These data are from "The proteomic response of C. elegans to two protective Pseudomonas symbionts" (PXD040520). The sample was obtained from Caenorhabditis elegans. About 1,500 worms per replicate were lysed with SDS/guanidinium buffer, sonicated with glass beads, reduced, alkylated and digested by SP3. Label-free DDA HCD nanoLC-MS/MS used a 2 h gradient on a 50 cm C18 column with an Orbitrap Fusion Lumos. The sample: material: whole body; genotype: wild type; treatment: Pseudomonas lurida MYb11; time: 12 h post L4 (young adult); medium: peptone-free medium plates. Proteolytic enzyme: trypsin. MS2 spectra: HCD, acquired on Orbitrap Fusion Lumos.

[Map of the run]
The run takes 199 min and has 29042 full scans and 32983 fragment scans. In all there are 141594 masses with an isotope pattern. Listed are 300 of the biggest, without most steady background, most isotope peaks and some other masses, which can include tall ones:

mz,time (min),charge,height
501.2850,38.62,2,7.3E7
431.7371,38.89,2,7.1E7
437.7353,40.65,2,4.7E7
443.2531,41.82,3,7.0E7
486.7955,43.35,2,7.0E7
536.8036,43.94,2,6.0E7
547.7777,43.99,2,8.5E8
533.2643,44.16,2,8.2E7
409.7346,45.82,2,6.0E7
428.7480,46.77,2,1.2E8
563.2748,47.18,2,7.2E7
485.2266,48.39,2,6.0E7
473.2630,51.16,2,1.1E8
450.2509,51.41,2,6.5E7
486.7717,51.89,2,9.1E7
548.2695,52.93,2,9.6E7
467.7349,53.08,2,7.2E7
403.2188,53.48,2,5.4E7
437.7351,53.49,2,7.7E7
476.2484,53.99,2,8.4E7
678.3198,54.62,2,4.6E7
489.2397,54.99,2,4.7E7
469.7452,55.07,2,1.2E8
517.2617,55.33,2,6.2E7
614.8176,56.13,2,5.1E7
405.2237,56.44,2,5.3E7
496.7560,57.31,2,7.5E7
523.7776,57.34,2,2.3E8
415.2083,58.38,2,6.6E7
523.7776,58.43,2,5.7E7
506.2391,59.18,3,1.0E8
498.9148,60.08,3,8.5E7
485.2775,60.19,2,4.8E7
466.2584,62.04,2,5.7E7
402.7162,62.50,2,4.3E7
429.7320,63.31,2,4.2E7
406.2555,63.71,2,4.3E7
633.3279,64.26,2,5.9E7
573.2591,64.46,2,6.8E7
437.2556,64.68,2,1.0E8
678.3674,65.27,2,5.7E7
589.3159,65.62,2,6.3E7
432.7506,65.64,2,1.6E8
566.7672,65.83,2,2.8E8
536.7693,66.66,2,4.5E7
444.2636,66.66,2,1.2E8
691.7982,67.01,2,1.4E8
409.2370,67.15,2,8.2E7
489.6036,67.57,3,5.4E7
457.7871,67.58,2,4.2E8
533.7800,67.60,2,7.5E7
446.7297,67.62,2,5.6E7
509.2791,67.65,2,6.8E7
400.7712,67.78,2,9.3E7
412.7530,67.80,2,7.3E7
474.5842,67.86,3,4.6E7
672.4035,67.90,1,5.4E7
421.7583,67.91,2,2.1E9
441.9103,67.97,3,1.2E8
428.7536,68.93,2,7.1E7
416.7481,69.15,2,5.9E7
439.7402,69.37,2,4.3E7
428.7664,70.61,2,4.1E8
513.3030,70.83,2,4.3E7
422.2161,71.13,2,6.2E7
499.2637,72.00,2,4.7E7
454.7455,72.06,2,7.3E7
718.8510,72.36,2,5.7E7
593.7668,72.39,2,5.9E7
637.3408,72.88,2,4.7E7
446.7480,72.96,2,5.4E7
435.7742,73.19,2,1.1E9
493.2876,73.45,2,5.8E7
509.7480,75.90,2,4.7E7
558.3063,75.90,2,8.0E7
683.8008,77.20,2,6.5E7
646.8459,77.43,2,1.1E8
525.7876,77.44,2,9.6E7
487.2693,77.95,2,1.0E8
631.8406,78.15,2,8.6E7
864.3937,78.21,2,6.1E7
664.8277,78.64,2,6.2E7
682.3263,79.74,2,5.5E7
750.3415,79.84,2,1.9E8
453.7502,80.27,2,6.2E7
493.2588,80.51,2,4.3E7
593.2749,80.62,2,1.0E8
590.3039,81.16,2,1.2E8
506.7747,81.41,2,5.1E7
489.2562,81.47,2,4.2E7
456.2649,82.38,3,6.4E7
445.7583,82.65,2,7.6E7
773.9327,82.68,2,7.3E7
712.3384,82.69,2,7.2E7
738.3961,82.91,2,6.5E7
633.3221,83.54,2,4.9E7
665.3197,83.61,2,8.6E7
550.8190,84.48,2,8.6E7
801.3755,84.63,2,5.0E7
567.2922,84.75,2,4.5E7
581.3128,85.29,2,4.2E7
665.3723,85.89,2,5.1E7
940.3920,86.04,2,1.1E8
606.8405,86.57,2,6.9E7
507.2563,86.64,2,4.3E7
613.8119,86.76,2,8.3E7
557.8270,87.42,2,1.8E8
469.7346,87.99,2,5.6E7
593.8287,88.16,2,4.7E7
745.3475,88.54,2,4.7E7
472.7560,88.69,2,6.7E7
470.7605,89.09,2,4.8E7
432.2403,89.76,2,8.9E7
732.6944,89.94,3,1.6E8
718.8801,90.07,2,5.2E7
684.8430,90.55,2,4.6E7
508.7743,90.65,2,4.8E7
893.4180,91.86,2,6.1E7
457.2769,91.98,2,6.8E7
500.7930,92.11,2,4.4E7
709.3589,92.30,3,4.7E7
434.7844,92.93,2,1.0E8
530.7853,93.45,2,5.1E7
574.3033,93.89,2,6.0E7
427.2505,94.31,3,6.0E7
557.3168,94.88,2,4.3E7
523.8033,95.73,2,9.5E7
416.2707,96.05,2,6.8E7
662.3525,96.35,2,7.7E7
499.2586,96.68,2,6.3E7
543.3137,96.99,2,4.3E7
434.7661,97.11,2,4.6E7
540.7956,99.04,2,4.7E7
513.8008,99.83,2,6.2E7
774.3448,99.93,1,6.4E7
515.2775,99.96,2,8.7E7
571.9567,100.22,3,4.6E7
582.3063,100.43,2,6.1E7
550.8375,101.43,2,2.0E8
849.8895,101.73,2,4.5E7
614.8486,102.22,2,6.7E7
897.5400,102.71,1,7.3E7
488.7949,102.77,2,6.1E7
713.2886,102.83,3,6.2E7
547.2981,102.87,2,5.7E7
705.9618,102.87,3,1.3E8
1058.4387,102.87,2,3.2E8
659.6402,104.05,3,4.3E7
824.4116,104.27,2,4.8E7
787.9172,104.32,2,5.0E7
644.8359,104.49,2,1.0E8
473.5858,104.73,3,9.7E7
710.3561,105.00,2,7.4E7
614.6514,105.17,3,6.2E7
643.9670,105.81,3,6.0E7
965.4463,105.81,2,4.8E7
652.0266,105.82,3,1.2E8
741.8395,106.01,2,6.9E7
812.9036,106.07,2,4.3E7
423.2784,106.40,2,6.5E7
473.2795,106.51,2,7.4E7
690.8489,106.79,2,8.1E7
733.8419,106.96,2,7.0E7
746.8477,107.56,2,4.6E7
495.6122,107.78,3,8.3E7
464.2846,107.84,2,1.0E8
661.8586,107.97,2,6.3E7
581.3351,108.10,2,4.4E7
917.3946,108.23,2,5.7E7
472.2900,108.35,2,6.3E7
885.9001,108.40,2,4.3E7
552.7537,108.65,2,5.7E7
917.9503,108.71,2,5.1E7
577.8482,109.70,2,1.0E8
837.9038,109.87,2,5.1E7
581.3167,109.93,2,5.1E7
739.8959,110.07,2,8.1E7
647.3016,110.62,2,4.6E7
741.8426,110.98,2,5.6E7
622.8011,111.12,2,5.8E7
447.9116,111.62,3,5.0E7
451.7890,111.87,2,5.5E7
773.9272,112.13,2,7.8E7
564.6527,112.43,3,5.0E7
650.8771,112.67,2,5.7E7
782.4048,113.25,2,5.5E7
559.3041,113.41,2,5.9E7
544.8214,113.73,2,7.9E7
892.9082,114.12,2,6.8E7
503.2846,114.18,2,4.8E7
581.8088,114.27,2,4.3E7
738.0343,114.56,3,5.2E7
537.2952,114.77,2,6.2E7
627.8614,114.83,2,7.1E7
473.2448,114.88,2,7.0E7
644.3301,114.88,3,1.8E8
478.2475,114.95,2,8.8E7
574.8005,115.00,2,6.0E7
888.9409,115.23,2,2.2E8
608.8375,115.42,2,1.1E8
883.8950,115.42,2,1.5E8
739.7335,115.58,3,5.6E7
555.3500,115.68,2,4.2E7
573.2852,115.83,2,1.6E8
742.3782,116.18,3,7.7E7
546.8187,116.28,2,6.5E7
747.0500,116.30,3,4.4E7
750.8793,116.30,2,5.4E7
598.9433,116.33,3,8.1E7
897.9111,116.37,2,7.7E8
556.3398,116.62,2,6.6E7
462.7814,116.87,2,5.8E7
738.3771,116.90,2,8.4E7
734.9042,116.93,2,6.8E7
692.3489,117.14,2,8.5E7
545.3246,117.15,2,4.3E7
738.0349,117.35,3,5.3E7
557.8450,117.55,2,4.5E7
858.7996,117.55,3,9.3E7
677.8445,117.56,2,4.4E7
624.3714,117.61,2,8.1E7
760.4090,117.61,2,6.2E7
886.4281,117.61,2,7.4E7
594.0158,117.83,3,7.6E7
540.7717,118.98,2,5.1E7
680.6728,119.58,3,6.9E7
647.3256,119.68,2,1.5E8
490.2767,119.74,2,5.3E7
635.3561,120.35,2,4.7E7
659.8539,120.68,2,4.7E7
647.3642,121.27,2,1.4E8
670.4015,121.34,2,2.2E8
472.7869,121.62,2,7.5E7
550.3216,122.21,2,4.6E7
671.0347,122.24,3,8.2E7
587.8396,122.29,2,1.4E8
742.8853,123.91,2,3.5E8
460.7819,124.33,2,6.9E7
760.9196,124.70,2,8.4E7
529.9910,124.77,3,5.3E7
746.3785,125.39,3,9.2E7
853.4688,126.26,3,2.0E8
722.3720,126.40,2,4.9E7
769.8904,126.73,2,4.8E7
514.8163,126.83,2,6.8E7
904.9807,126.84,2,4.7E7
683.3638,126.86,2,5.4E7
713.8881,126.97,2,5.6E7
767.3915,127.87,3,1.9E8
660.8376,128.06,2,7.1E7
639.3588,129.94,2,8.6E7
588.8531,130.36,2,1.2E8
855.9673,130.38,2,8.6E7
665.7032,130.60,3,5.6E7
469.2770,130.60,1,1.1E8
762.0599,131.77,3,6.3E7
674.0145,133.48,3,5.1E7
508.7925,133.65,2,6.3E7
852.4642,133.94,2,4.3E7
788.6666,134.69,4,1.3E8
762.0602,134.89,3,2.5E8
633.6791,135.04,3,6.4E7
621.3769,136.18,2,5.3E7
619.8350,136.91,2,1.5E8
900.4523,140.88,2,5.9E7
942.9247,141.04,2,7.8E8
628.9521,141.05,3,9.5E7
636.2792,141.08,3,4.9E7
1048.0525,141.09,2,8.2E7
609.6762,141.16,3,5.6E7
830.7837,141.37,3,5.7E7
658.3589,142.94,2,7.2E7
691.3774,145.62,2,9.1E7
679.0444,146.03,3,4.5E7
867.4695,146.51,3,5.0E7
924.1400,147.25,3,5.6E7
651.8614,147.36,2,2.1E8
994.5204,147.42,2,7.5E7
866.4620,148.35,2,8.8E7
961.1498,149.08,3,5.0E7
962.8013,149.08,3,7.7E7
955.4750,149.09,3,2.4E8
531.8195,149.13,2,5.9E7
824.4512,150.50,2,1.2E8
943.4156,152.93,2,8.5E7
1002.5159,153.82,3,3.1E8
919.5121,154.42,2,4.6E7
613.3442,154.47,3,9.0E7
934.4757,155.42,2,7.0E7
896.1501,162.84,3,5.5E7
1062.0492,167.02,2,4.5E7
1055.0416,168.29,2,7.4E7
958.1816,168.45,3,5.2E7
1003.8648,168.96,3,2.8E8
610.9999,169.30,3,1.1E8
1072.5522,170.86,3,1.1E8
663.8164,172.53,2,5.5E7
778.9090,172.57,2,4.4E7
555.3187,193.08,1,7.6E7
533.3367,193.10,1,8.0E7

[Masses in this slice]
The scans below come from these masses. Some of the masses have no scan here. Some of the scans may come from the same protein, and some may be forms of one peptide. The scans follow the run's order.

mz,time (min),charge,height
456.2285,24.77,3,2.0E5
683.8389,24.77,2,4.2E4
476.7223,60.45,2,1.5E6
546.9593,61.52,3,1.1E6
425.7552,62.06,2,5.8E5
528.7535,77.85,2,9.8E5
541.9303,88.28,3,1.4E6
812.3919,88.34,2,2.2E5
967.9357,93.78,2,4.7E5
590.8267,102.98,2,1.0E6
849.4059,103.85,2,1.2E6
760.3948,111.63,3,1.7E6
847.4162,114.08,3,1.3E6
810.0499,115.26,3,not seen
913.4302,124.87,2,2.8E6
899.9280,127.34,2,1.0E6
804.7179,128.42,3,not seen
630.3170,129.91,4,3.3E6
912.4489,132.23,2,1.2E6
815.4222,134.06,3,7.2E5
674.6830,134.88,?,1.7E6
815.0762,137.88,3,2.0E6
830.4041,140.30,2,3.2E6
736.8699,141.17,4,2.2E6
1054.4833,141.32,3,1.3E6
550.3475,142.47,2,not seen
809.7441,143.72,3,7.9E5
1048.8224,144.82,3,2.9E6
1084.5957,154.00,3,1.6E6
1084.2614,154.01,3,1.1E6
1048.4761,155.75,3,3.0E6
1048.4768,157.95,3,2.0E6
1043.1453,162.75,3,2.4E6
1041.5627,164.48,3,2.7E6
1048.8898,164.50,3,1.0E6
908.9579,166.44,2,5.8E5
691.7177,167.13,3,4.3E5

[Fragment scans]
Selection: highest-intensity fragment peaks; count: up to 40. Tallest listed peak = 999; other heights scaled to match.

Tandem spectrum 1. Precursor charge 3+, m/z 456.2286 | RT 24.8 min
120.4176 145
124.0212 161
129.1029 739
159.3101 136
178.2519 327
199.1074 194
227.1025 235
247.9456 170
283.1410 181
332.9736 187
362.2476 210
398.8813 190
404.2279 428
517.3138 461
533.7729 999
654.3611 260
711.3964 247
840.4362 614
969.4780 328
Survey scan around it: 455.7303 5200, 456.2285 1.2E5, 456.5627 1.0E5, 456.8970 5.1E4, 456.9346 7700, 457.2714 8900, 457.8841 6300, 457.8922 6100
Annotation: 199.11 [int(PE-CO)], 227.10 [int(PE)], 283.14 [b3-H2O], 398.88 [y10³⁺], 404.23 [y3], 517.31 [y4], 533.77 [y9²⁺], 654.36 [y5], 711.40 [y6], 840.44 [y7], 969.48 [y8]
Ranked matches:
#1 GDKPEEGHLQTR, probability 99%

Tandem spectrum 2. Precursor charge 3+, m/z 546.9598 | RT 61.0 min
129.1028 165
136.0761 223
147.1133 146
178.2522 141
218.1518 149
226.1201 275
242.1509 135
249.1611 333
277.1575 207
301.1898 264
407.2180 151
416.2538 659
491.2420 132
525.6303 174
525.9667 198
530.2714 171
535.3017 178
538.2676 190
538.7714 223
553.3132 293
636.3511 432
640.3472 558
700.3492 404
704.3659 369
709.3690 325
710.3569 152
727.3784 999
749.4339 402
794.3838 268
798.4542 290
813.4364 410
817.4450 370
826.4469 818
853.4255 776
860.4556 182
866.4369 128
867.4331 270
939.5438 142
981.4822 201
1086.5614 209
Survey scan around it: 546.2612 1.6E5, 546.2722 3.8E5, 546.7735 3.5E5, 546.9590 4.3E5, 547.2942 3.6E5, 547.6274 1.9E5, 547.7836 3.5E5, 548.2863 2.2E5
Annotation: 129.10 [y1-H2O], 147.11 [y1], 218.15 [y2], 277.16 [y5²⁺], 301.19 [y3-H2O], 407.22 [y7²⁺], 416.25 [y4], 525.63 [parent-CH4SO³⁺], 525.97 [parent-CH4SO³⁺ iso1], 535.30 [y5-H2O], 553.31 [y5], 636.35 [y6-CH4SO], 640.35 [b6], 700.35 [y6], 709.37 [b7-H2O], 710.36 [b7-NH3], 727.38 [b7], 749.43 [y7-CH4SO], 798.45 [a8], 813.44 [y7], 826.45 [b8], 939.54 [b9], 1086.56 [b10]
Ranked matches:
#1 RPISADSVIM[+15.9949]HPTAK, probability 99%

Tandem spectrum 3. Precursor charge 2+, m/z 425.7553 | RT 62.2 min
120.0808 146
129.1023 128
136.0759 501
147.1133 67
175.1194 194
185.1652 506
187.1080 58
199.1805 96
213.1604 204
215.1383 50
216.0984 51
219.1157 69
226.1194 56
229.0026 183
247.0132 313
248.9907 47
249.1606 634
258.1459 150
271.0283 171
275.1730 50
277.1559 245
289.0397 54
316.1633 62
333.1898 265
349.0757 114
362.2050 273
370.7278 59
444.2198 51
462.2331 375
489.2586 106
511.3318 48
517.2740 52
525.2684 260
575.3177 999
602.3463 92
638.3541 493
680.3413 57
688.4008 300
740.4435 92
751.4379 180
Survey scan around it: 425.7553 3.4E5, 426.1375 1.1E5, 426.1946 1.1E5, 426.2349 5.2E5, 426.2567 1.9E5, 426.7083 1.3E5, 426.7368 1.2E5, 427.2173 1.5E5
Annotation: 129.10 [y1-H2O], 136.08 [immonium Y], 147.11 [y1], 185.17 [a2], 213.16 [b2], 258.15 [y2-NH3], 275.17 [y2], 362.21 [y3], 525.27 [y4], 638.35 [y5], 751.44 [y6]
Ranked matches:
#1 VLLYSQK, probability 99%
Probably co-isolated: YLIEGTR [z=2] - 175.12 [y1], 277.16 [b2], 333.19 [y3], 462.23 [y4], 575.32 [y5], 688.40 [y6]

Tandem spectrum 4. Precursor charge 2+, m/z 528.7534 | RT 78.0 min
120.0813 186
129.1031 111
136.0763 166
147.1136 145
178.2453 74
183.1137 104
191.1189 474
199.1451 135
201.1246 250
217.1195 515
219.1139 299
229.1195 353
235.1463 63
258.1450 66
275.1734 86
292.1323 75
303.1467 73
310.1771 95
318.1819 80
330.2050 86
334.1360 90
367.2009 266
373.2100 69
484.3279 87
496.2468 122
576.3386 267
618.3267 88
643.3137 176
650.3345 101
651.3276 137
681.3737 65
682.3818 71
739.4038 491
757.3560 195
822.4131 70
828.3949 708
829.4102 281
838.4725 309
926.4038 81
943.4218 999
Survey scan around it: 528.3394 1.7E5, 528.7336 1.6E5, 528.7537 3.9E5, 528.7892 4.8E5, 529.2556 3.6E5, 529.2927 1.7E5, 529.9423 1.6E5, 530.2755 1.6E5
Annotation: 120.08 [immonium F], 129.10 [y1-H2O], 136.08 [immonium Y], 147.11 [y1], 201.12 [a2], 229.12 [b2], 310.18 [y2], 367.20 [y3], 496.25 [y4], 643.31 [y5], 757.36 [y6], 828.39 [y7], 926.40 [y8-NH3], 943.42 [y8]
Ranked matches:
#1 IDANFEGYK, probability 99%
Probably co-isolated: AFVYSTIQK [z=2] - 219.11 [b2], 275.17 [y2], 318.18 [b3], 576.34 [y5], 739.40 [y6], 838.47 [y7]

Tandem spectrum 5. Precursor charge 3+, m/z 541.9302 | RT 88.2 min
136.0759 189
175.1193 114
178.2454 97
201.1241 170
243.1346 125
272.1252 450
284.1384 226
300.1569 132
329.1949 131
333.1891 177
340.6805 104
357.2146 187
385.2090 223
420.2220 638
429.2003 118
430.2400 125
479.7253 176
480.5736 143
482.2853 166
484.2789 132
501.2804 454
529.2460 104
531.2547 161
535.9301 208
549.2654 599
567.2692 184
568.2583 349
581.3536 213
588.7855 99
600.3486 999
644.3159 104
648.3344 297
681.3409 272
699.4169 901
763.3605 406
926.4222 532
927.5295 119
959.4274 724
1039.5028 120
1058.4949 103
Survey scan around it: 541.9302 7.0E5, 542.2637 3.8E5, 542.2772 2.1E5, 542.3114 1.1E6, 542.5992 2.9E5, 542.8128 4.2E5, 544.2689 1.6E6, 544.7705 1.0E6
Annotation: 136.08 [immonium Y], 175.12 [y1], 284.14 [b5-H2O²⁺], 333.19 [y3], 340.68 [b6-H2O²⁺], 420.22 [y4], 479.73 [b8-H2O²⁺], 529.25 [int(HLYD)], 531.25 [y5-H2O], 535.93 [parent-H2O³⁺], 549.27 [y5], 567.27 [b5-H2O], 568.26 [b5-NH3], 588.79 [y10²⁺], 648.33 [y6], 681.34 [b6-NH3], 763.36 [y7], 926.42 [y8], 959.43 [b8-NH3], 1039.50 [y9], 1058.49 [b9-NH3]
Ranked matches:
#1 QGYVHLYDVESGTR, probability 99%

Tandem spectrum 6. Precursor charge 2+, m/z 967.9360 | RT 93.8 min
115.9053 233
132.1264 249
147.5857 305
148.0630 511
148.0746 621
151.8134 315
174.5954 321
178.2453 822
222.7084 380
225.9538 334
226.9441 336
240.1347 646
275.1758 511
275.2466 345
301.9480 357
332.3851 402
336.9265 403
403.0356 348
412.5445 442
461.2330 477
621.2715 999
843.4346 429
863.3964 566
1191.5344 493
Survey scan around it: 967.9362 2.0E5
Annotation: 240.13 [b3-H2O], 275.18 [y2], 461.23 [y4], 621.27 [y5], 863.40 [y7], 1191.53 [y10]
Ranked matches:
#1 LSGEIDENDVEIC[+57.0215]ADQK, probability 90%

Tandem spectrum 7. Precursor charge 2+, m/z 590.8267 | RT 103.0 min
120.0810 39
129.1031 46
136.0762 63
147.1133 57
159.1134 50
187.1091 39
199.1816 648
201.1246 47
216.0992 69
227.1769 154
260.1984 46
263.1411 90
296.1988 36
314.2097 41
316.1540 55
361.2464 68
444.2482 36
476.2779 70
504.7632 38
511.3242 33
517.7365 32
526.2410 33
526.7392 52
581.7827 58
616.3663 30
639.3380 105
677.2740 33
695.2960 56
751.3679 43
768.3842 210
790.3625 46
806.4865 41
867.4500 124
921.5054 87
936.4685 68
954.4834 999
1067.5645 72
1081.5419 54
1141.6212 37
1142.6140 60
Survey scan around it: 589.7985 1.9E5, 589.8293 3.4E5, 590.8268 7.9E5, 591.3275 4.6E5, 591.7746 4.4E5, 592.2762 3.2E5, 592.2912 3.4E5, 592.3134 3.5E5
Annotation: 129.10 [y1-H2O], 136.08 [immonium Y], 147.11 [y1], 159.11 [int(SV-CO)], 187.11 [int(SV)], 199.18 [a2], 201.12 [int(IS)], 227.18 [b2], 260.20 [y2], 296.20 [b3-H2O], 314.21 [b3], 316.15 [int(SVE)], 361.25 [y3], 476.28 [y4], 639.34 [y5], 768.38 [y6], 867.45 [y7], 936.47 [y8-H2O], 954.48 [y8], 1067.56 [y9]
Ranked matches:
#1 LISVEYDTLK, probability 99%

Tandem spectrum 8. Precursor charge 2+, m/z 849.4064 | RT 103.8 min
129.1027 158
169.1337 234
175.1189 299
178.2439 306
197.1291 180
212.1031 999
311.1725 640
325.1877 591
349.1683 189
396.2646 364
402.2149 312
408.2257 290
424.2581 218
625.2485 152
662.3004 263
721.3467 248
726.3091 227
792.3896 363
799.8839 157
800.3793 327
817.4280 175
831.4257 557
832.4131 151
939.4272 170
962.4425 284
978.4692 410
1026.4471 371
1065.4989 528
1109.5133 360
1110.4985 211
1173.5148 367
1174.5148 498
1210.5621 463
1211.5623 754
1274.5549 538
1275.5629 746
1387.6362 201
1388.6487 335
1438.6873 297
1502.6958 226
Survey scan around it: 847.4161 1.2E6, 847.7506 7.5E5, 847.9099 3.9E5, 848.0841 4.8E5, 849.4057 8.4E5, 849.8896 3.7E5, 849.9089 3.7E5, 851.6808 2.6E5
Annotation: 129.10 [y1-H2O], 169.13 [a2], 197.13 [b2], 311.17 [b3], 325.19 [int(PNI)], 349.17 [y3], 396.26 [a4], 424.26 [b4], 625.25 [y5], 662.30 [y6-CH4SO], 726.31 [y6], 799.88 [y14²⁺], 939.43 [y8], 962.44 [y9-CH4SO], 1026.45 [y9], 1109.51 [y10-CH4SO], 1173.51 [y10], 1174.51 [y10 iso1], 1210.56 [y11-CH4SO], 1274.55 [y11], 1275.56 [y11 iso1], 1387.64 [y12], 1388.65 [y12 iso1]
Ranked matches:
#1 VPNITFSNVTM[+15.9949]ESDK, probability 99%

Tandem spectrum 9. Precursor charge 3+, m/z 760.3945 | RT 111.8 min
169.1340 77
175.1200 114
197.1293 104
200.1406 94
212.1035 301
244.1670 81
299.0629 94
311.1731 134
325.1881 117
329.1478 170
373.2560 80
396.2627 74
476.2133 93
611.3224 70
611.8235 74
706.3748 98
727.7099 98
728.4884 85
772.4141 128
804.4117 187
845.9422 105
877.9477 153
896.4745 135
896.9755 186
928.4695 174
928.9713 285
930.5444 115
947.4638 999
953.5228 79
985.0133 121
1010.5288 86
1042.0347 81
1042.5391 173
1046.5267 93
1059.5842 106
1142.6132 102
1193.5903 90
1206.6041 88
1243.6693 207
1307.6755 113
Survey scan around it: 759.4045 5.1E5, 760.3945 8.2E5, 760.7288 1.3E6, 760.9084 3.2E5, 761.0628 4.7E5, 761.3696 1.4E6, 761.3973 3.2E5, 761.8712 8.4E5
Compared with scan 8, this peptide measures about 581.36 Da heavier. The peaks in common include scan 8's b2 and b3. Shifted by that mass: scan 8's y3 to 930.54 (y8 here), y6 to 1307.68 (y11 here).
Annotation: 169.13 [a2], 175.12 [y1], 197.13 [b2], 311.17 [b3], 325.19 [int(PNI)], 373.26 [y3], 728.49 [y6], 772.41 [y14-CH4SO²⁺], 804.41 [y14²⁺], 845.94 [y15-CH4SO²⁺], 877.95 [y15²⁺], 896.47 [y16-CH4SO²⁺], 896.98 [y16-CH4SO²⁺ iso1], 928.47 [y16²⁺], 928.97 [y16²⁺ iso1], 930.54 [y8], 985.01 [y17²⁺], 1042.03 [y18²⁺], 1042.54 [y18²⁺ iso1], 1059.58 [y9], 1243.67 [y11-CH4SO], 1307.68 [y11]
Ranked matches:
#1 VPNITFSNVTM[+15.9949]ESDKNIVVR, probability 99%
Probably co-isolated: AEQFVPGVGFEADR [z=2] - 329.15 [b3], 476.21 [b4], 947.46 [y9], 1046.53 [y10]

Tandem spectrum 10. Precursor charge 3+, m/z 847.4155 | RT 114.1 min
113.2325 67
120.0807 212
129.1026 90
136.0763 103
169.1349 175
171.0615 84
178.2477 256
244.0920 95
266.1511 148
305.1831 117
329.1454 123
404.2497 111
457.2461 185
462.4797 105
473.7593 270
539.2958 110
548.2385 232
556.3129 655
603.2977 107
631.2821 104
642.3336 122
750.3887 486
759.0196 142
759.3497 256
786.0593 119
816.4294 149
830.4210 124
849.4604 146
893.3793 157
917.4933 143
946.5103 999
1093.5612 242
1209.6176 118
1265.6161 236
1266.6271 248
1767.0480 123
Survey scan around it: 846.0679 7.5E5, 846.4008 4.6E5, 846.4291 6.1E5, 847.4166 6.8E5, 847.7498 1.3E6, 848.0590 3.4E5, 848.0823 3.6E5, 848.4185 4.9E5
Annotation: 120.08 [immonium F], 129.10 [y1-H2O], 136.08 [immonium Y], 305.18 [y3], 329.15 [int(NVD)], 404.25 [y4], 457.25 [b4], 473.76 [y9²⁺], 539.30 [b5-NH3], 548.24 [int(PYTAD)], 556.31 [b5], 642.33 [int(PVSMQV)], 750.39 [y7], 816.43 [b7], 849.46 [y8], 917.49 [b8], 946.51 [y9], 1093.56 [y10], 1265.62 [y12], 1266.63 [y12 iso1]
Ranked matches:
#1 KNVDVPYTADTAGDFPVSMQVSAK, probability 90%

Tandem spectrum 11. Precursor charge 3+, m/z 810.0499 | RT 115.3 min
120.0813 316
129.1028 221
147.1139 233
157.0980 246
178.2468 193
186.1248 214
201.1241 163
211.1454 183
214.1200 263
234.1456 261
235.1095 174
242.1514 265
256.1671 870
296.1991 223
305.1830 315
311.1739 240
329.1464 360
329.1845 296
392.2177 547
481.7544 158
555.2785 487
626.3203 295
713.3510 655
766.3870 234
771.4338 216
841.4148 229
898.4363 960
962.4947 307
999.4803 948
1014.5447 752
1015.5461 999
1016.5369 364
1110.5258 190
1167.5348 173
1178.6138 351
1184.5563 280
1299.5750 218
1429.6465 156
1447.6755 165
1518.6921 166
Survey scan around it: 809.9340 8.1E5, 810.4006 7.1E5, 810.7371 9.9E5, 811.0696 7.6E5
Annotation: 120.08 [immonium F], 129.10 [y1-H2O], 147.11 [y1], 186.12 [a2], 201.12 [y2-NH3], 214.12 [b2], 305.18 [y3], 329.15 [b3], 481.75 [y9²⁺], 555.28 [y10²⁺], 766.39 [y7], 962.49 [y9]
Ranked matches:
#1 NVDVPYTADTAGDFPVSM[+15.9949]QVSAK, probability 90%

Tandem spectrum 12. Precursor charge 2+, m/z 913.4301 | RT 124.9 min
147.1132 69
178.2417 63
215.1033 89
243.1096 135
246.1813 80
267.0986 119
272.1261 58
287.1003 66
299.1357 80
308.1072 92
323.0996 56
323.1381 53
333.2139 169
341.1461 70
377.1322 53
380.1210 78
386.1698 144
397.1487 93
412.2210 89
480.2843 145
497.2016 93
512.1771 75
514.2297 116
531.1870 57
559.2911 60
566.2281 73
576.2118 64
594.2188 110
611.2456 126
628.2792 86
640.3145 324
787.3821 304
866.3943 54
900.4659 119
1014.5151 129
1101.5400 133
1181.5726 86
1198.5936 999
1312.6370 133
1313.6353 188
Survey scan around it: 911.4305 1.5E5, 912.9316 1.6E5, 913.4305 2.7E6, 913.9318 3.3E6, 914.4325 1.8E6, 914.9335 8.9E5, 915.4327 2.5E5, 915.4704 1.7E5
Annotation: 147.11 [y1], 215.10 [b2], 243.11 [int(NQ)], 246.18 [y2], 272.13 [b3], 287.10 [int(DGN)], 299.14 [int(NPS)], 308.11 [int(FC[+57.0215])], 333.21 [y3], 386.17 [b4], 412.22 [int(PSNL)], 480.28 [y4], 497.20 [b5-NH3], 514.23 [b5], 559.29 [int(PSNLF)], 611.25 [b6-NH3], 628.28 [b6], 640.31 [y5], 787.38 [y6], 900.47 [y7], 1014.52 [y8], 1101.54 [y9], 1181.57 [y10-NH3], 1198.59 [y10], 1312.64 [y11], 1313.64 [y11 iso1]
Ranked matches:
#1 VDGNQNPSNLFC[+57.0215]FSVK, probability 99%

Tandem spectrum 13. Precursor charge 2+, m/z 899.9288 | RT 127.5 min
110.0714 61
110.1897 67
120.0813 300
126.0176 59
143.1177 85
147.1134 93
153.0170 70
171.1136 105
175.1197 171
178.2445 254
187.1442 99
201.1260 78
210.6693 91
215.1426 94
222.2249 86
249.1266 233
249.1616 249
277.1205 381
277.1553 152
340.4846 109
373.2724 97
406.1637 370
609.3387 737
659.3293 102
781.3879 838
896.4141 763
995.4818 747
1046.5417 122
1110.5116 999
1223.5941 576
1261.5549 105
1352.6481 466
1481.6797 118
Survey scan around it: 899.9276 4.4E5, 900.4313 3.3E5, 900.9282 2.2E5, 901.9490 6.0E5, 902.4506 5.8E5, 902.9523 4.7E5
Annotation: 120.08 [immonium F], 143.12 [a2], 171.11 [b2], 175.12 [y1], 249.13 [int(FE-CO)], 249.16 [int(YI-CO)], 277.12 [int(FE)], 277.16 [int(YI)], 406.16 [int(FEE)], 609.34 [y5], 781.39 [y7], 896.41 [y8], 995.48 [y9], 1110.51 [y10], 1223.59 [y11], 1352.65 [y12], 1481.68 [y13]
Ranked matches:
#1 AVFEELDVDGDGYITR, probability 99%

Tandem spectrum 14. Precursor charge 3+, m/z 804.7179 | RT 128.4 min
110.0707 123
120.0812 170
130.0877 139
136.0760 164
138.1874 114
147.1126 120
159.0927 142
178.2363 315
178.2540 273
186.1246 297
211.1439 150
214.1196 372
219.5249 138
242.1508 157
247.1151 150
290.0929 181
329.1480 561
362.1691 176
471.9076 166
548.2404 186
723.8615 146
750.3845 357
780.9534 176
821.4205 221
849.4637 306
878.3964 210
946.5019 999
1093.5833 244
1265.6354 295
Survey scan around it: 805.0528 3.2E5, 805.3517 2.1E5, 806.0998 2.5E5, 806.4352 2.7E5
Against scan 11, the neutral mass is about 16.00 Da lighter. Recurring here: scan 11's b2, b3 and y1. Moved by the same mass: scan 11's y7 to 750.38, y9 to 946.50.
Annotation: 120.08 [immonium F], 130.09 [y1-NH3], 136.08 [immonium Y], 147.11 [y1], 186.12 [a2], 214.12 [b2], 329.15 [b3], 548.24 [int(PYTAD)], 750.38 [y7], 849.46 [y8], 946.50 [y9], 1093.58 [y10], 1265.64 [y12]
Ranked matches:
#1 NVDVPYTADTAGDFPVSMQVSAK, probability 90%

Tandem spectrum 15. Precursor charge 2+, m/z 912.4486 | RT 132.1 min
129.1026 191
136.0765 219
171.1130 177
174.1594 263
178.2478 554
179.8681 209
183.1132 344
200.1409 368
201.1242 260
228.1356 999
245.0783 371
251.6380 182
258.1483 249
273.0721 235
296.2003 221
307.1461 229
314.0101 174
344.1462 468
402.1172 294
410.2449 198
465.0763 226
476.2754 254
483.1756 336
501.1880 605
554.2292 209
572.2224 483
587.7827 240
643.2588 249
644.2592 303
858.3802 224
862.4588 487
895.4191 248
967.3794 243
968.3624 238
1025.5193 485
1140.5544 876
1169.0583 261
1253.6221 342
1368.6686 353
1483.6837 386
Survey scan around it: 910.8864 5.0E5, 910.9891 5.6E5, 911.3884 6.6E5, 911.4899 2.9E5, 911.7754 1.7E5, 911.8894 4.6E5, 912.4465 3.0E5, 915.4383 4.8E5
Annotation: 129.10 [y1-H2O], 136.08 [immonium Y], 200.14 [a2], 228.14 [b2], 258.15 [y2-H2O], 344.15 [int(LDD)], 476.28 [y4], 862.46 [y8], 1025.52 [y9], 1140.55 [y10], 1253.62 [y11], 1368.67 [y12], 1483.68 [y13]
Ranked matches:
#1 INLDDIDYADSLTVEK, probability 99%

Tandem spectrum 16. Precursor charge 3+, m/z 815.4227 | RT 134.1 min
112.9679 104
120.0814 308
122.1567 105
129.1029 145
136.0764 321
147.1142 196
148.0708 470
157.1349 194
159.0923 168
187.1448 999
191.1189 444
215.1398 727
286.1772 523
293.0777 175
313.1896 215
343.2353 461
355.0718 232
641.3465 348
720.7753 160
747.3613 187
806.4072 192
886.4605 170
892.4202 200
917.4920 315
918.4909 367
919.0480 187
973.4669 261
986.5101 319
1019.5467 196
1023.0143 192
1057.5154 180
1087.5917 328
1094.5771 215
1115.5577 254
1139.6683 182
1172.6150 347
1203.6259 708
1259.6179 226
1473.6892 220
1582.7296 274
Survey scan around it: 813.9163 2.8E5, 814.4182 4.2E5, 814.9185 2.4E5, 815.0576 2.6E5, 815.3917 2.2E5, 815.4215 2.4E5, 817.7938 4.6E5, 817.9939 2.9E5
Annotation: 129.10 [y1-H2O], 136.08 [immonium Y], 147.11 [y1], 159.09 [immonium W], 187.14 [a2], 215.14 [b2], 286.18 [b3], 343.24 [y3], 973.47 [y18²⁺], 986.51 [y10], 1023.01 [y19²⁺], 1172.62 [y11]
Ranked matches:
#1 TIALVSDTAVYHWSIEGDAAPVK with an M+1 precursor, probability 90%

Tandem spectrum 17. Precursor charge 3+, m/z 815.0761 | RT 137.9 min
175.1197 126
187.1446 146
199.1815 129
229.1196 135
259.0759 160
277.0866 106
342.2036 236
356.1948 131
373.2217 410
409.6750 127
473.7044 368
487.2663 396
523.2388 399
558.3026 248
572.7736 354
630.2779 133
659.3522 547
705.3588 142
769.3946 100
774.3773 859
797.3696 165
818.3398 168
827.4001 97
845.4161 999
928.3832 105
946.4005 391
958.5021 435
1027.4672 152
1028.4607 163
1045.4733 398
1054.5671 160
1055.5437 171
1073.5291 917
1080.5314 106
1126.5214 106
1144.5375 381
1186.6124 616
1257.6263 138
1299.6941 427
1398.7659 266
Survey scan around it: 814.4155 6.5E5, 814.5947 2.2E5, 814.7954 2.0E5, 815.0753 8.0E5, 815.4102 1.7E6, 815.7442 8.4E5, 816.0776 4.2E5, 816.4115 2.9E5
Annotation: 175.12 [y1], 229.12 [int(ID)], 259.08 [b2-H2O], 277.09 [b2], 342.20 [int(IID)], 356.19 [y3-NH3], 373.22 [y3], 487.27 [y4], 558.30 [y5], 659.35 [y6], 774.38 [y7], 818.34 [b7], 827.40 [y8-H2O], 845.42 [y8], 928.38 [b8-H2O], 946.40 [b8], 958.50 [y9], 1027.47 [b9-H2O], 1045.47 [b9], 1073.53 [y10], 1080.53 [b10-CH4SO], 1126.52 [b10-H2O], 1144.54 [b10], 1186.61 [y11], 1257.63 [b11], 1299.69 [y12], 1398.77 [y13]
Ranked matches:
#1 EM[+15.9949]IGDQQQVVIIDLADTANPTR, probability 99%

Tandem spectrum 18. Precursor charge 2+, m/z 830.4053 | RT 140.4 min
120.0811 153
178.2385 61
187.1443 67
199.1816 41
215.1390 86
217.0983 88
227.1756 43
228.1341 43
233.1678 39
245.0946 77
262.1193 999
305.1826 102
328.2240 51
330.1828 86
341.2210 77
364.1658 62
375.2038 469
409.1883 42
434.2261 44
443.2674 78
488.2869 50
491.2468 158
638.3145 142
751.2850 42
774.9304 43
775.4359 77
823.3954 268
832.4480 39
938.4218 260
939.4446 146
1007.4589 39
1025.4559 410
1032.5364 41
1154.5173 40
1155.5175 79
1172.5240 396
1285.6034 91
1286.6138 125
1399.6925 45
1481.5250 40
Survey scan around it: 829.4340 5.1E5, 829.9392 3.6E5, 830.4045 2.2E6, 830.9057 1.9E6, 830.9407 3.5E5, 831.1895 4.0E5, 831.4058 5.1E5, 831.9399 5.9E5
Annotation: 120.08 [immonium F], 199.18 [int(LL-CO)], 227.18 [int(LL)], 228.13 [int(NL)], 245.09 [b2-NH3], 262.12 [b2], 305.18 [y3], 341.22 [int(NLL)], 375.20 [b3], 434.23 [y4], 488.29 [b4], 491.25 [y5], 638.31 [y6], 823.40 [y8], 938.42 [y9], 1025.46 [y10], 1154.52 [y11-H2O], 1172.52 [y11], 1285.60 [y12], 1286.61 [y12 iso1]
Ranked matches:
#1 FNLLFSN[+0.9840]GQFGESAK, probability 99%

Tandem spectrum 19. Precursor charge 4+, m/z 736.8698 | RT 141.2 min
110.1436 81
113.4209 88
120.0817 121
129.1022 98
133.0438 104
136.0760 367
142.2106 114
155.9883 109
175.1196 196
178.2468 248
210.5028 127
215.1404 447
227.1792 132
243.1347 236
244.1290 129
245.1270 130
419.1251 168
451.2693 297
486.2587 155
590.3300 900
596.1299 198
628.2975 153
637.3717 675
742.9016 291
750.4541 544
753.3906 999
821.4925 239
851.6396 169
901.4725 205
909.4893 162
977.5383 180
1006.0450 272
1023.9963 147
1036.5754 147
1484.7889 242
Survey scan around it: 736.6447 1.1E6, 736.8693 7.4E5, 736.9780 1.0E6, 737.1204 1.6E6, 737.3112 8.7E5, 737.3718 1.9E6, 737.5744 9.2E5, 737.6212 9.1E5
Annotation: 133.04 [immonium C(cam)], 136.08 [immonium Y], 175.12 [y1], 215.14 [a2], 243.13 [b2], 419.13 [int(C[+57.0215]EE)], 451.27 [y3], 637.37 [y5], 742.90 [y13²⁺], 750.45 [y6], 821.49 [y7], 977.54 [y17²⁺], 1006.05 [y18²⁺], 1036.58 [y9], 1484.79 [y13]
Ranked matches:
#1 LEC[+57.0215]C[+57.0215]EELGDLIKPHDVNTALSVYLR, probability 90%

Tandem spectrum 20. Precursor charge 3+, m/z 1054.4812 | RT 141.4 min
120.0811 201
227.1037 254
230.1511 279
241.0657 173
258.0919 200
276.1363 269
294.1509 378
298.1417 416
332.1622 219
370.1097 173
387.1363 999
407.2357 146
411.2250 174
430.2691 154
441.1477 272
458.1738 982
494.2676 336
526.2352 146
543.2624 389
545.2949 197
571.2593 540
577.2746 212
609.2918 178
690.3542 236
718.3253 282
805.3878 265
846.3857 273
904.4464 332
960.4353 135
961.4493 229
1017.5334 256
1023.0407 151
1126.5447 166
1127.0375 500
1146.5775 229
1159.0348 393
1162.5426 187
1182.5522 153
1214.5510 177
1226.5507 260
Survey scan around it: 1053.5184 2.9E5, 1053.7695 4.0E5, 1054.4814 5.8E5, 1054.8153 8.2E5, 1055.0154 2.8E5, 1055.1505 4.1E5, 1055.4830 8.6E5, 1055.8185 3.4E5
Annotation: 120.08 [immonium F], 227.10 [int(PE)], 230.15 [y2-CH4SO], 258.09 [b2], 276.14 [int(FQ)], 294.15 [y2], 298.14 [int(PEA)], 332.16 [int(PSF)], 387.14 [b3], 407.24 [y3], 411.23 [int(PEAL)], 430.27 [y4-CH4SO], 458.17 [b4], 494.27 [y4], 543.26 [a5], 545.29 [y5-CH4SO], 571.26 [b5], 609.29 [y5], 718.33 [b6], 846.39 [b7], 960.44 [y8], 1162.54 [y10-CH4SO], 1226.55 [y10]
Ranked matches:
#1 C[+57.0215]PEALFQPSFLGMESAGIHETSYN[+0.9840]SIM[+15.9949]K, probability 90%

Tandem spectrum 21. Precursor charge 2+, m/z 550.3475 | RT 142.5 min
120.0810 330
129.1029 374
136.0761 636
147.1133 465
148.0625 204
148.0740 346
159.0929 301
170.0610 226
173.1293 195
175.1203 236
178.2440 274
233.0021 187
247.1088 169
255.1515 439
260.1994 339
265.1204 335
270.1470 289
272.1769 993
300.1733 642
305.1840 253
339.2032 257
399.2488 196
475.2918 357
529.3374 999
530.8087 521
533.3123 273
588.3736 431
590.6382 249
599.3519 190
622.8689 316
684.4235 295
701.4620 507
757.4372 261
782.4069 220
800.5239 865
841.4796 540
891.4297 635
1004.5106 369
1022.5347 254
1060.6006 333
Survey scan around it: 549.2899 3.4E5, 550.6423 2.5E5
Annotation: 129.10 [y1-H2O], 147.11 [y1], 159.09 [immonium W], 272.18 [a2], 300.17 [b2], 305.18 [y3], 399.25 [b3], 475.29 [y5], 588.37 [y6], 684.42 [y7-NH3], 701.46 [y7], 800.52 [y8]
Ranked matches:
#1 WLVLIGISAK, probability 99%

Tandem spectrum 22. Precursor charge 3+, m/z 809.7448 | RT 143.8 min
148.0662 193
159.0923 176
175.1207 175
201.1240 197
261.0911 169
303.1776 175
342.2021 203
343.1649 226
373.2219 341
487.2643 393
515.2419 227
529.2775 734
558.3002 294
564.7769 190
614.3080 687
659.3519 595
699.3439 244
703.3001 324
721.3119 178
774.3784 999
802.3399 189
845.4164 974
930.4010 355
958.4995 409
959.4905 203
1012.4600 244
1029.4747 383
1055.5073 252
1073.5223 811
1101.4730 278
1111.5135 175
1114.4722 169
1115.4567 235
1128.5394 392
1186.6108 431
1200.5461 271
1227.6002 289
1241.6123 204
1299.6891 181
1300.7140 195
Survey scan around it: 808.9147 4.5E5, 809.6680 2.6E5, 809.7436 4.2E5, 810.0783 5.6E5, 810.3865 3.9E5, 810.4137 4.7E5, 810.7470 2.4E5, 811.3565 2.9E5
Against scan 17, this peptide measures about 15.99 Da lighter. Shared peaks include scan 17's y5, y6, y7, y8, y9, y10, y11 and y12. Moved by the same mass: that scan's b2 to 261.09, b7 to 802.34, b8 to 930.40, b9 to 1029.47, b10 to 1128.54.
Annotation: 175.12 [y1], 261.09 [b2], 342.20 [int(IID)], 373.22 [y3], 487.26 [y4], 558.30 [y5], 659.35 [y6], 774.38 [y7], 802.34 [b7], 845.42 [y8], 930.40 [b8], 958.50 [y9], 1012.46 [b9-NH3], 1029.47 [b9], 1055.51 [y10-H2O], 1073.52 [y10], 1111.51 [b10-NH3], 1128.54 [b10], 1186.61 [y11], 1241.61 [b11], 1299.69 [y12]
Ranked matches:
#1 EMIGDQQQVVIIDLADTANPTR, probability 98%

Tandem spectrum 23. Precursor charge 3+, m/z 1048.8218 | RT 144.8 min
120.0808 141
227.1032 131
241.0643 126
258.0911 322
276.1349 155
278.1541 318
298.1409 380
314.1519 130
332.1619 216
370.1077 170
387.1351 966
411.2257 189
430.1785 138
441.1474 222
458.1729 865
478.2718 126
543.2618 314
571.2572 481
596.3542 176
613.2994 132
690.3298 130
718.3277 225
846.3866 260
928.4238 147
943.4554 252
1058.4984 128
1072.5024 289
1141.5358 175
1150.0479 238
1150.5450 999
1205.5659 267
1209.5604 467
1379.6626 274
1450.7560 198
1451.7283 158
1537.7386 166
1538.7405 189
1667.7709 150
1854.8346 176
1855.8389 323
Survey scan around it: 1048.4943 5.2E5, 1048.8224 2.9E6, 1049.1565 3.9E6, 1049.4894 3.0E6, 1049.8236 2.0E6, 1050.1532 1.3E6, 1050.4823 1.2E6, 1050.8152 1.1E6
Against scan 20, the neutral mass is about 16.98 Da lighter. Shared peaks include scan 20's b2, b3, b4, b5, b6 and b7. Moved by the same mass: that scan's y8 to 943.46, y10 to 1209.56.
Annotation: 120.08 [immonium F], 227.10 [int(PE)], 258.09 [b2], 276.13 [int(FQ)], 278.15 [y2], 298.14 [int(PEA)], 314.15 [int(PSF-H2O)], 332.16 [int(PSF)], 387.14 [b3], 411.23 [int(PEAL)], 430.18 [a4], 458.17 [b4], 478.27 [y4], 543.26 [a5], 571.26 [b5], 690.33 [a6], 718.33 [b6], 846.39 [b7], 943.46 [y8], 1072.50 [y9], 1141.54 [y21-NH3²⁺], 1150.05 [y21²⁺], 1205.57 [y22-NH3²⁺], 1209.56 [y10], 1379.66 [y12], 1537.74 [y14], 1538.74 [y14 iso1], 1854.83 [y17], 1855.84 [y17 iso1]
Ranked matches:
#1 C[+57.0215]PEALFQPSFLGMESAGIHETSYNSIMK, probability 99%

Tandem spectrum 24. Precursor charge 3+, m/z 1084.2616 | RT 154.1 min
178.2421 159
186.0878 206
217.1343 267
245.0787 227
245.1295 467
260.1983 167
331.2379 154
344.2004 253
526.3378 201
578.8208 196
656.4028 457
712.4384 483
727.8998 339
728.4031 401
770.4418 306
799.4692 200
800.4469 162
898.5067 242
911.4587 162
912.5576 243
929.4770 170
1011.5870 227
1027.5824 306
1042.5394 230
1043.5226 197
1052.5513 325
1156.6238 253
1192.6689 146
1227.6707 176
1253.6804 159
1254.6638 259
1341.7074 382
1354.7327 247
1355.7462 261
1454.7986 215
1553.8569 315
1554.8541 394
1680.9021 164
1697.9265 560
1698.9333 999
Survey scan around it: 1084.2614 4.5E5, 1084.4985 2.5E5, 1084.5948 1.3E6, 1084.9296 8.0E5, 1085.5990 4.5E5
Annotation: 186.09 [int(GQ)], 217.13 [int(PF-CO)], 245.08 [int(DE)], 245.13 [int(PF)], 260.20 [y2], 331.24 [y3], 344.20 [int(VPF)], 526.34 [b5], 578.82 [b11²⁺], 656.40 [y6], 712.44 [b7], 727.90 [b14²⁺], 728.40 [b14²⁺ iso1], 770.44 [y7], 799.47 [b8], 898.51 [y8], 912.56 [b9], 1011.59 [y9], 1027.58 [b10], 1156.62 [b11], 1227.67 [b12], 1253.68 [y11], 1341.71 [b13], 1354.73 [y12], 1355.75 [y12 iso1], 1454.80 [b14], 1553.86 [b15], 1554.85 [b15 iso1], 1680.90 [y15-NH3], 1697.93 [y15], 1698.93 [y15 iso1]
Ranked matches:
#1 KGQVLSVSIDEANLVPFVTNQLQNPDLALK, probability 99%

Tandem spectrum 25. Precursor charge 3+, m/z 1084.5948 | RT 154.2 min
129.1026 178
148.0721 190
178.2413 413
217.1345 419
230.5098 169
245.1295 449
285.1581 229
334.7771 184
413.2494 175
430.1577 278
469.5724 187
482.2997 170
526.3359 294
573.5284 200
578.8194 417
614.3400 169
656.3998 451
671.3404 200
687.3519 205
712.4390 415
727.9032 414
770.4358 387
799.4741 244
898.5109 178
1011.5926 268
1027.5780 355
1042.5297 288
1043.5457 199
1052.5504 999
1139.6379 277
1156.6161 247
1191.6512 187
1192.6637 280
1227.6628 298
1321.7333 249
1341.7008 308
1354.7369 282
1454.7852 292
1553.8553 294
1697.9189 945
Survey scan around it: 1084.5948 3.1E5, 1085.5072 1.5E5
Annotation: 129.10 [y1-H2O], 217.13 [int(PF-CO)], 245.13 [int(PF)], 285.16 [int(GQV)], 413.25 [b4], 430.16 [int(DEAN)], 526.34 [b5], 578.82 [b11²⁺], 614.34 [b12²⁺], 656.40 [y6], 687.35 [int(PFVTNQ)], 712.44 [b7], 727.90 [b14²⁺], 770.44 [y7], 799.47 [b8], 898.51 [y8], 1011.59 [y9], 1027.58 [b10], 1139.64 [y10], 1156.62 [b11], 1227.66 [b12], 1341.70 [b13], 1354.74 [y12], 1454.79 [b14], 1553.86 [b15], 1697.92 [y15]
Ranked matches:
#1 KGQVLSVSIDEANLVPFVTNQLQNPDLALK with an M+1 precursor, probability 99%

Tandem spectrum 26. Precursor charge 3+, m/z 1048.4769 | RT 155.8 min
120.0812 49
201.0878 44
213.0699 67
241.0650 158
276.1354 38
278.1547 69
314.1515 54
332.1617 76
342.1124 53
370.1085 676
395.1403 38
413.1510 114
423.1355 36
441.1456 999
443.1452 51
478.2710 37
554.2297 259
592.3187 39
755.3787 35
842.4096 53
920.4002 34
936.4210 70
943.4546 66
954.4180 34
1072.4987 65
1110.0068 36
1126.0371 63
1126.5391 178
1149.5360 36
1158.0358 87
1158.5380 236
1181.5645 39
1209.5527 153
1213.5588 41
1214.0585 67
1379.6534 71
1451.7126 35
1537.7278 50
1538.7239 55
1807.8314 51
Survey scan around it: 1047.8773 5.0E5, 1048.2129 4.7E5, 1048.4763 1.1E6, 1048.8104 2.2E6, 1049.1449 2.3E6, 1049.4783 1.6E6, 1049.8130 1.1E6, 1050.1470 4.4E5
Relative to scan 23, this peptide measures about 1.03 Da lighter. The peaks in common include that scan's y2, y4, y8, y9, y10, y12 and y14.
Annotation: 120.08 [immonium F], 201.09 [int(EA)], 213.07 [a2], 241.07 [b2], 276.14 [int(FQ)], 278.15 [y2], 314.15 [int(PSF-H2O)], 332.16 [int(PSF)], 342.11 [a3], 370.11 [b3], 413.15 [a4], 423.14 [b4-H2O], 441.15 [b4], 478.27 [y4], 554.23 [b5], 592.32 [y5], 755.38 [y6], 842.41 [y7], 943.45 [y8], 1072.50 [y9], 1126.04 [y21-CH4SO²⁺], 1149.54 [y21-NH3²⁺], 1158.04 [y21²⁺], 1158.54 [y21²⁺ iso1], 1209.55 [y10], 1213.56 [y22-NH3²⁺], 1214.06 [y22-NH3²⁺ iso1], 1379.65 [y12], 1537.73 [y14], 1538.72 [y14 iso1]
Ranked matches:
#1 C[+39.9949]PEALFQPSFLGM[+15.9949]ESAGIHETSYNSIMK, probability 65%
#2 C[+39.9949]PEALFQP[+15.9949]SFLGMESAGIHETSYNSIMK, probability 5%
Positional isomers that this scan does not fully resolve.

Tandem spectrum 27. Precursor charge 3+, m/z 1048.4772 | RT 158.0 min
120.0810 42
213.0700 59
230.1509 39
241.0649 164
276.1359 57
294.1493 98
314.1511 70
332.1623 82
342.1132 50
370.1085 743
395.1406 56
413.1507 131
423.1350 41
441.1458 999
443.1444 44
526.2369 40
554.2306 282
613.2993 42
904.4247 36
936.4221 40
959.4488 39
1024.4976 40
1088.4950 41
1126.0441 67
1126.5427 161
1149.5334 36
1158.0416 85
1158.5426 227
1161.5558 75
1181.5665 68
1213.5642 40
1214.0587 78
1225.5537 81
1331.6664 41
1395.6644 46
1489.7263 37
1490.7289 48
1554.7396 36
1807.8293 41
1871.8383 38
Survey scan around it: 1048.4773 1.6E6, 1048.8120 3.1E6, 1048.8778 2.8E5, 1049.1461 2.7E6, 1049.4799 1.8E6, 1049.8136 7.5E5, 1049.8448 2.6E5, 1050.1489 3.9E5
Annotation: 120.08 [immonium F], 213.07 [a2], 230.15 [y2-CH4SO], 241.06 [b2], 276.14 [int(FQ)], 294.15 [y2], 314.15 [int(PSF-H2O)], 332.16 [int(PSF)], 342.11 [a3], 370.11 [b3], 413.15 [a4], 423.14 [b4-H2O], 441.15 [b4], 526.24 [a5], 554.23 [b5], 959.45 [y8], 1024.50 [y9-CH4SO], 1088.50 [y9], 1126.04 [y21-CH4SO²⁺], 1126.54 [y21-CH4SO²⁺ iso1], 1149.53 [y21-NH3²⁺], 1158.04 [y21²⁺], 1158.54 [y21²⁺ iso1], 1161.56 [y10-CH4SO], 1213.56 [y22-NH3²⁺], 1214.06 [y22-NH3²⁺ iso1], 1225.55 [y10], 1331.67 [y12-CH4SO], 1395.66 [y12], 1489.73 [y14-CH4SO], 1490.73 [y14-CH4SO iso1]
Ranked matches:
#1 C[+39.9949]PEALFQPSFLGMESAGIHETSYNSIM[+15.9949]K, probability 40%

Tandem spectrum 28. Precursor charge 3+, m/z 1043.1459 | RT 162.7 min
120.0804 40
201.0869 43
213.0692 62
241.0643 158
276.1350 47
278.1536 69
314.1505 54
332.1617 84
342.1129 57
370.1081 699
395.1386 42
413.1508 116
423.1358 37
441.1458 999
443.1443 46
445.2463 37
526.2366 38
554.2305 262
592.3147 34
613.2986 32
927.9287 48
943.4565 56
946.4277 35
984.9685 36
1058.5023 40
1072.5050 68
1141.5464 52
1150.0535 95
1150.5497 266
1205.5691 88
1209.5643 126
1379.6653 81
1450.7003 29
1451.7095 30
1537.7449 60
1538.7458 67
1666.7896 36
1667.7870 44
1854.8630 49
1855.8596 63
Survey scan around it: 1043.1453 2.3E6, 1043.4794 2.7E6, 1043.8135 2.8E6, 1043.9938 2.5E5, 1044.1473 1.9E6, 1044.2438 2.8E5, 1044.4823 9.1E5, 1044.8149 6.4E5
Compared with scan 23, this peptide measures about 17.03 Da lighter. The peaks in common include scan 23's y2, y8, y9, y10, y12, y14, y17 and y21²⁺. Moved by the same mass: scan 23's b2 to 241.06, b3 to 370.11, b4 to 441.15, b5 to 554.23.
Annotation: 120.08 [immonium F], 201.09 [int(EA)], 213.07 [a2], 241.06 [b2], 276.14 [int(FQ)], 278.15 [y2], 314.15 [int(PSF-H2O)], 332.16 [int(PSF)], 342.11 [a3], 370.11 [b3], 413.15 [a4], 423.14 [b4-H2O], 441.15 [b4], 445.25 [int(PSFL)], 526.24 [a5], 554.23 [b5], 592.31 [y5], 927.93 [y17²⁺], 943.46 [y8], 1072.51 [y9], 1141.55 [y21-NH3²⁺], 1150.05 [y21²⁺], 1205.57 [y22-NH3²⁺], 1209.56 [y10], 1379.67 [y12], 1450.70 [y13], 1451.71 [y13 iso1], 1537.74 [y14], 1538.75 [y14 iso1], 1666.79 [y15], 1667.79 [y15 iso1], 1854.86 [y17], 1855.86 [y17 iso1]
Ranked matches:
#1 C[+39.9949]PEALFQPSFLGMESAGIHETSYNSIMK, probability 75%

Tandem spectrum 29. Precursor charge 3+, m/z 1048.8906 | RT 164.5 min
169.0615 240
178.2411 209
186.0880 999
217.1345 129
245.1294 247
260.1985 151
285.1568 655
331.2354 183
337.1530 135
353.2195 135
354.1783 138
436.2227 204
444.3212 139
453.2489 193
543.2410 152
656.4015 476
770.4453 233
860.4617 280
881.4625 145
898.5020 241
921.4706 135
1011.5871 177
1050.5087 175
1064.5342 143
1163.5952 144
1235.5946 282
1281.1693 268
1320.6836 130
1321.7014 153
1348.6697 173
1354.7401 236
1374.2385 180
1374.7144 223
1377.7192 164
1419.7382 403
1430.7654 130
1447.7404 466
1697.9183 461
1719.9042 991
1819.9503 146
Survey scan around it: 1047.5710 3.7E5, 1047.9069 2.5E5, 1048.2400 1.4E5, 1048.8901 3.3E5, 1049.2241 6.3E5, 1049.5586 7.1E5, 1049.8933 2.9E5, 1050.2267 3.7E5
Compared with scan 24, this peptide measures about 106.11 Da lighter. Recurring here: that scan's y2, y3, y6, y7, y8, y9, y12 and y15. Moved by the same mass: that scan's b11 to 1050.51 (b10 here), b13 to 1235.59 (b12 here), b14 to 1348.67 (b13 here), b15 to 1447.74 (b14 here).
Annotation: 169.06 [b2-NH3], 186.09 [b2], 217.13 [int(PF-CO)], 245.13 [int(PF)], 260.20 [y2], 285.16 [b3], 331.24 [y3], 444.32 [y4], 453.25 [int(LQNP)], 656.40 [y6], 770.45 [y7], 898.50 [y8], 1011.59 [y9], 1050.51 [b10], 1235.59 [b12], 1281.17 [y23²⁺], 1320.68 [a13], 1321.70 [y24-H2O²⁺], 1348.67 [b13], 1354.74 [y12], 1430.77 [y26²⁺], 1447.74 [b14], 1697.92 [y15]
Ranked matches:
#1 GQVLSVSIDEANLVPFVTNQLQNPDLALK, carrying a sodium ion in place of a proton (+21.982 Da) at an undetermined site, probability 90%

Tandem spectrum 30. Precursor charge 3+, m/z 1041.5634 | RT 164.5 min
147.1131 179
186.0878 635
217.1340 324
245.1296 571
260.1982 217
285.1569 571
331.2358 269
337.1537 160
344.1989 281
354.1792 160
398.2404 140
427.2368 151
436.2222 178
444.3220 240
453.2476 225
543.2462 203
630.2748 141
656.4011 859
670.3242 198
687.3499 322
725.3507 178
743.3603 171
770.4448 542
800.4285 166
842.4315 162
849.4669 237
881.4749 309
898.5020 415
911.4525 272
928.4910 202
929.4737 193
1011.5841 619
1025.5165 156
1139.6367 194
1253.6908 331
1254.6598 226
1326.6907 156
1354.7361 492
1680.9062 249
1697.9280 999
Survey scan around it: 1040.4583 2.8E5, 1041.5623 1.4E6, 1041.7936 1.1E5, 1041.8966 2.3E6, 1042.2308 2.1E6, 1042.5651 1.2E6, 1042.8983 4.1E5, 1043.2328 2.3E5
Relative to scan 29, the neutral mass is about 21.98 Da lighter. Recurring here: that scan's y3, y4, y6, y7, y8, y9, y12 and y15. Shifted by that mass: scan 29's b13 to 1326.69.
Annotation: 147.11 [y1], 186.09 [b2], 217.13 [int(PF-CO)], 245.13 [int(PF)], 260.20 [y2], 285.16 [b3], 331.24 [y3], 344.20 [int(VPF)], 398.24 [b4], 444.32 [y4], 453.25 [int(LQNP)], 656.40 [y6], 687.35 [int(PFVTNQ)], 770.44 [y7], 849.47 [y15²⁺], 881.47 [b9-H2O], 898.50 [y8], 1011.58 [y9], 1139.64 [y10], 1253.69 [y11], 1326.69 [b13], 1354.74 [y12], 1680.91 [y15-NH3], 1697.93 [y15]
Ranked matches:
#1 GQVLSVSIDEANLVPFVTNQLQNPDLALK, probability 99%

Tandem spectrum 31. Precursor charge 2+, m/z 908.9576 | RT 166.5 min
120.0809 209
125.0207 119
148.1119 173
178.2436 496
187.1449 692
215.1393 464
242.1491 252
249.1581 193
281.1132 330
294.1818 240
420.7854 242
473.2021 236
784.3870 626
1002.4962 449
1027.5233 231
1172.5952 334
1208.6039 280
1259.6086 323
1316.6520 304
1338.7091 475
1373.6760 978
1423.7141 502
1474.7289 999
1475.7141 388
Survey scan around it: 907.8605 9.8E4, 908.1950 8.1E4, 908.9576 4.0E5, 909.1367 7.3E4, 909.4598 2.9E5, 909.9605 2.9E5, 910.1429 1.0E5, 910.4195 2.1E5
Annotation: nothing assigned
Ranked matches: no confident match

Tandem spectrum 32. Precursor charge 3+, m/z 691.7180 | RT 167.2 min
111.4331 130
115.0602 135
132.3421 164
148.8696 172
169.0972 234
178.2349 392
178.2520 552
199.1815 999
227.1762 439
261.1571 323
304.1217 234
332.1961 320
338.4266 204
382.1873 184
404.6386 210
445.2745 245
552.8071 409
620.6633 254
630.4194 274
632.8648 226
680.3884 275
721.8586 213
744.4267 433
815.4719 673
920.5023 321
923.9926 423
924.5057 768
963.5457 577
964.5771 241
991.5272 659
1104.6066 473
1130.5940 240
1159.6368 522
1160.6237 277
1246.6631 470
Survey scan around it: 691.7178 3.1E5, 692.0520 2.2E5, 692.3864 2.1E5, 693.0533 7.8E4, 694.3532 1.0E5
Annotation: nothing assigned
Ranked matches: unassigned

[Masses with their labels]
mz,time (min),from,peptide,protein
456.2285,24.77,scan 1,GDKPEEGHLQTR,chc-1
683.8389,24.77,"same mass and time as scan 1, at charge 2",GDKPEEGHLQTR,chc-1
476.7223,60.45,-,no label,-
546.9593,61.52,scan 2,RPISADSVIM[+15.9949]HPTAK,chc-1
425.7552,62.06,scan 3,VLLYSQK,C44E4.5
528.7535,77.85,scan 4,IDANFEGYK,C44E4.5
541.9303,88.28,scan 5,QGYVHLYDVESGTR,chc-1
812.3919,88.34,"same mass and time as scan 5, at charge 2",QGYVHLYDVESGTR,chc-1
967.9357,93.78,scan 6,LSGEIDENDVEIC[+57.0215]ADQK,C44E4.5
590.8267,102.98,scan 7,LISVEYDTLK,C44E4.5
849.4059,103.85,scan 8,VPNITFSNVTM[+15.9949]ESDK,chc-1
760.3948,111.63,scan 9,VPNITFSNVTM[+15.9949]ESDKNIVVR,chc-1
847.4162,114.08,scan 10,KNVDVPYTADTAGDFPVSMQVSAK,chc-1
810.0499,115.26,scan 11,NVDVPYTADTAGDFPVSM[+15.9949]QVSAK,chc-1
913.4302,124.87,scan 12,VDGNQNPSNLFC[+57.0215]FSVK,chc-1
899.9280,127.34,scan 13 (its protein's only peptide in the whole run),AVFEELDVDGDGYITR,cal-5 (rests on one peptide)
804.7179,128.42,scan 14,NVDVPYTADTAGDFPVSMQVSAK,chc-1
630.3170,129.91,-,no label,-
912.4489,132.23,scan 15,INLDDIDYADSLTVEK,C44E4.5
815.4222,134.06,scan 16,TIALVSDTAVYHWSIEGDAAPVK with an M+1 precursor,chc-1
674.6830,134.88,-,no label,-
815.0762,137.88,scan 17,EM[+15.9949]IGDQQQVVIIDLADTANPTR,chc-1
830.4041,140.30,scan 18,FNLLFSN[+0.9840]GQFGESAK,chc-1
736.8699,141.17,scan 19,LEC[+57.0215]C[+57.0215]EELGDLIKPHDVNTALSVYLR,chc-1
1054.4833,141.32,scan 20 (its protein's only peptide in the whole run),C[+57.0215]PEALFQPSFLGMESAGIHETSYN[+0.9840]SIM[+15.9949]K,act-4 (or a close relative) (rests on one peptide)
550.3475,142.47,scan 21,WLVLIGISAK,chc-1
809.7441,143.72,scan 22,EMIGDQQQVVIIDLADTANPTR,chc-1
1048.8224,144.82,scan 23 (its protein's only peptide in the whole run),C[+57.0215]PEALFQPSFLGMESAGIHETSYNSIMK,act-4 (or a close relative) (rests on one peptide)
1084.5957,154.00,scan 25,KGQVLSVSIDEANLVPFVTNQLQNPDLALK with an M+1 precursor,chc-1
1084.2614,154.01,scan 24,KGQVLSVSIDEANLVPFVTNQLQNPDLALK,chc-1
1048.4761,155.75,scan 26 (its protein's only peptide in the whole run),C[+39.9949]PEALFQPSFLGM[+15.9949]ESAGIHETSYNSIMK (uncertain),"act-4 (or a close relative), if the peptide is right (rests on one peptide)"
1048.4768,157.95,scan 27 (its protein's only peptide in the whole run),C[+39.9949]PEALFQPSFLGMESAGIHETSYNSIM[+15.9949]K (only a guess),"act-4 (or a close relative), if the peptide is right (rests on one peptide)"
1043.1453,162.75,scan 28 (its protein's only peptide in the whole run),C[+39.9949]PEALFQPSFLGMESAGIHETSYNSIMK (uncertain),"act-4 (or a close relative), if the peptide is right (rests on one peptide)"
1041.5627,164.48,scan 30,GQVLSVSIDEANLVPFVTNQLQNPDLALK,chc-1
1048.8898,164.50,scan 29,"GQVLSVSIDEANLVPFVTNQLQNPDLALK, carrying a sodium ion in place of a proton (+21.982 Da) at an undetermined site",chc-1
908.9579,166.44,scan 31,no label,-
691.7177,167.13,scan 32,no label,-

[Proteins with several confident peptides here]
- Scans 1, 2, 5, 8, 9, 10, 11, 12, 14, 16, 17, 18, 19, 21, 22, 24, 25, 29 and 30: 15 peptides of Probable clathrin heavy chain 1 (chc-1, P34574). These scans cover residues 20-76, 116-138, 162-171, 204-219, 244-267, 277-290, 319-348, 366-380, 455-479 and 574-585 of its 1681 residues.
- Scans 3, 4, 6, 7 and 15: 5 peptides of NudC domain-containing protein 1 (C44E4.5, A6PVA1). These scans cover residues 13-21, 196-211, 302-318, 337-346 and 474-480 of its 538 residues.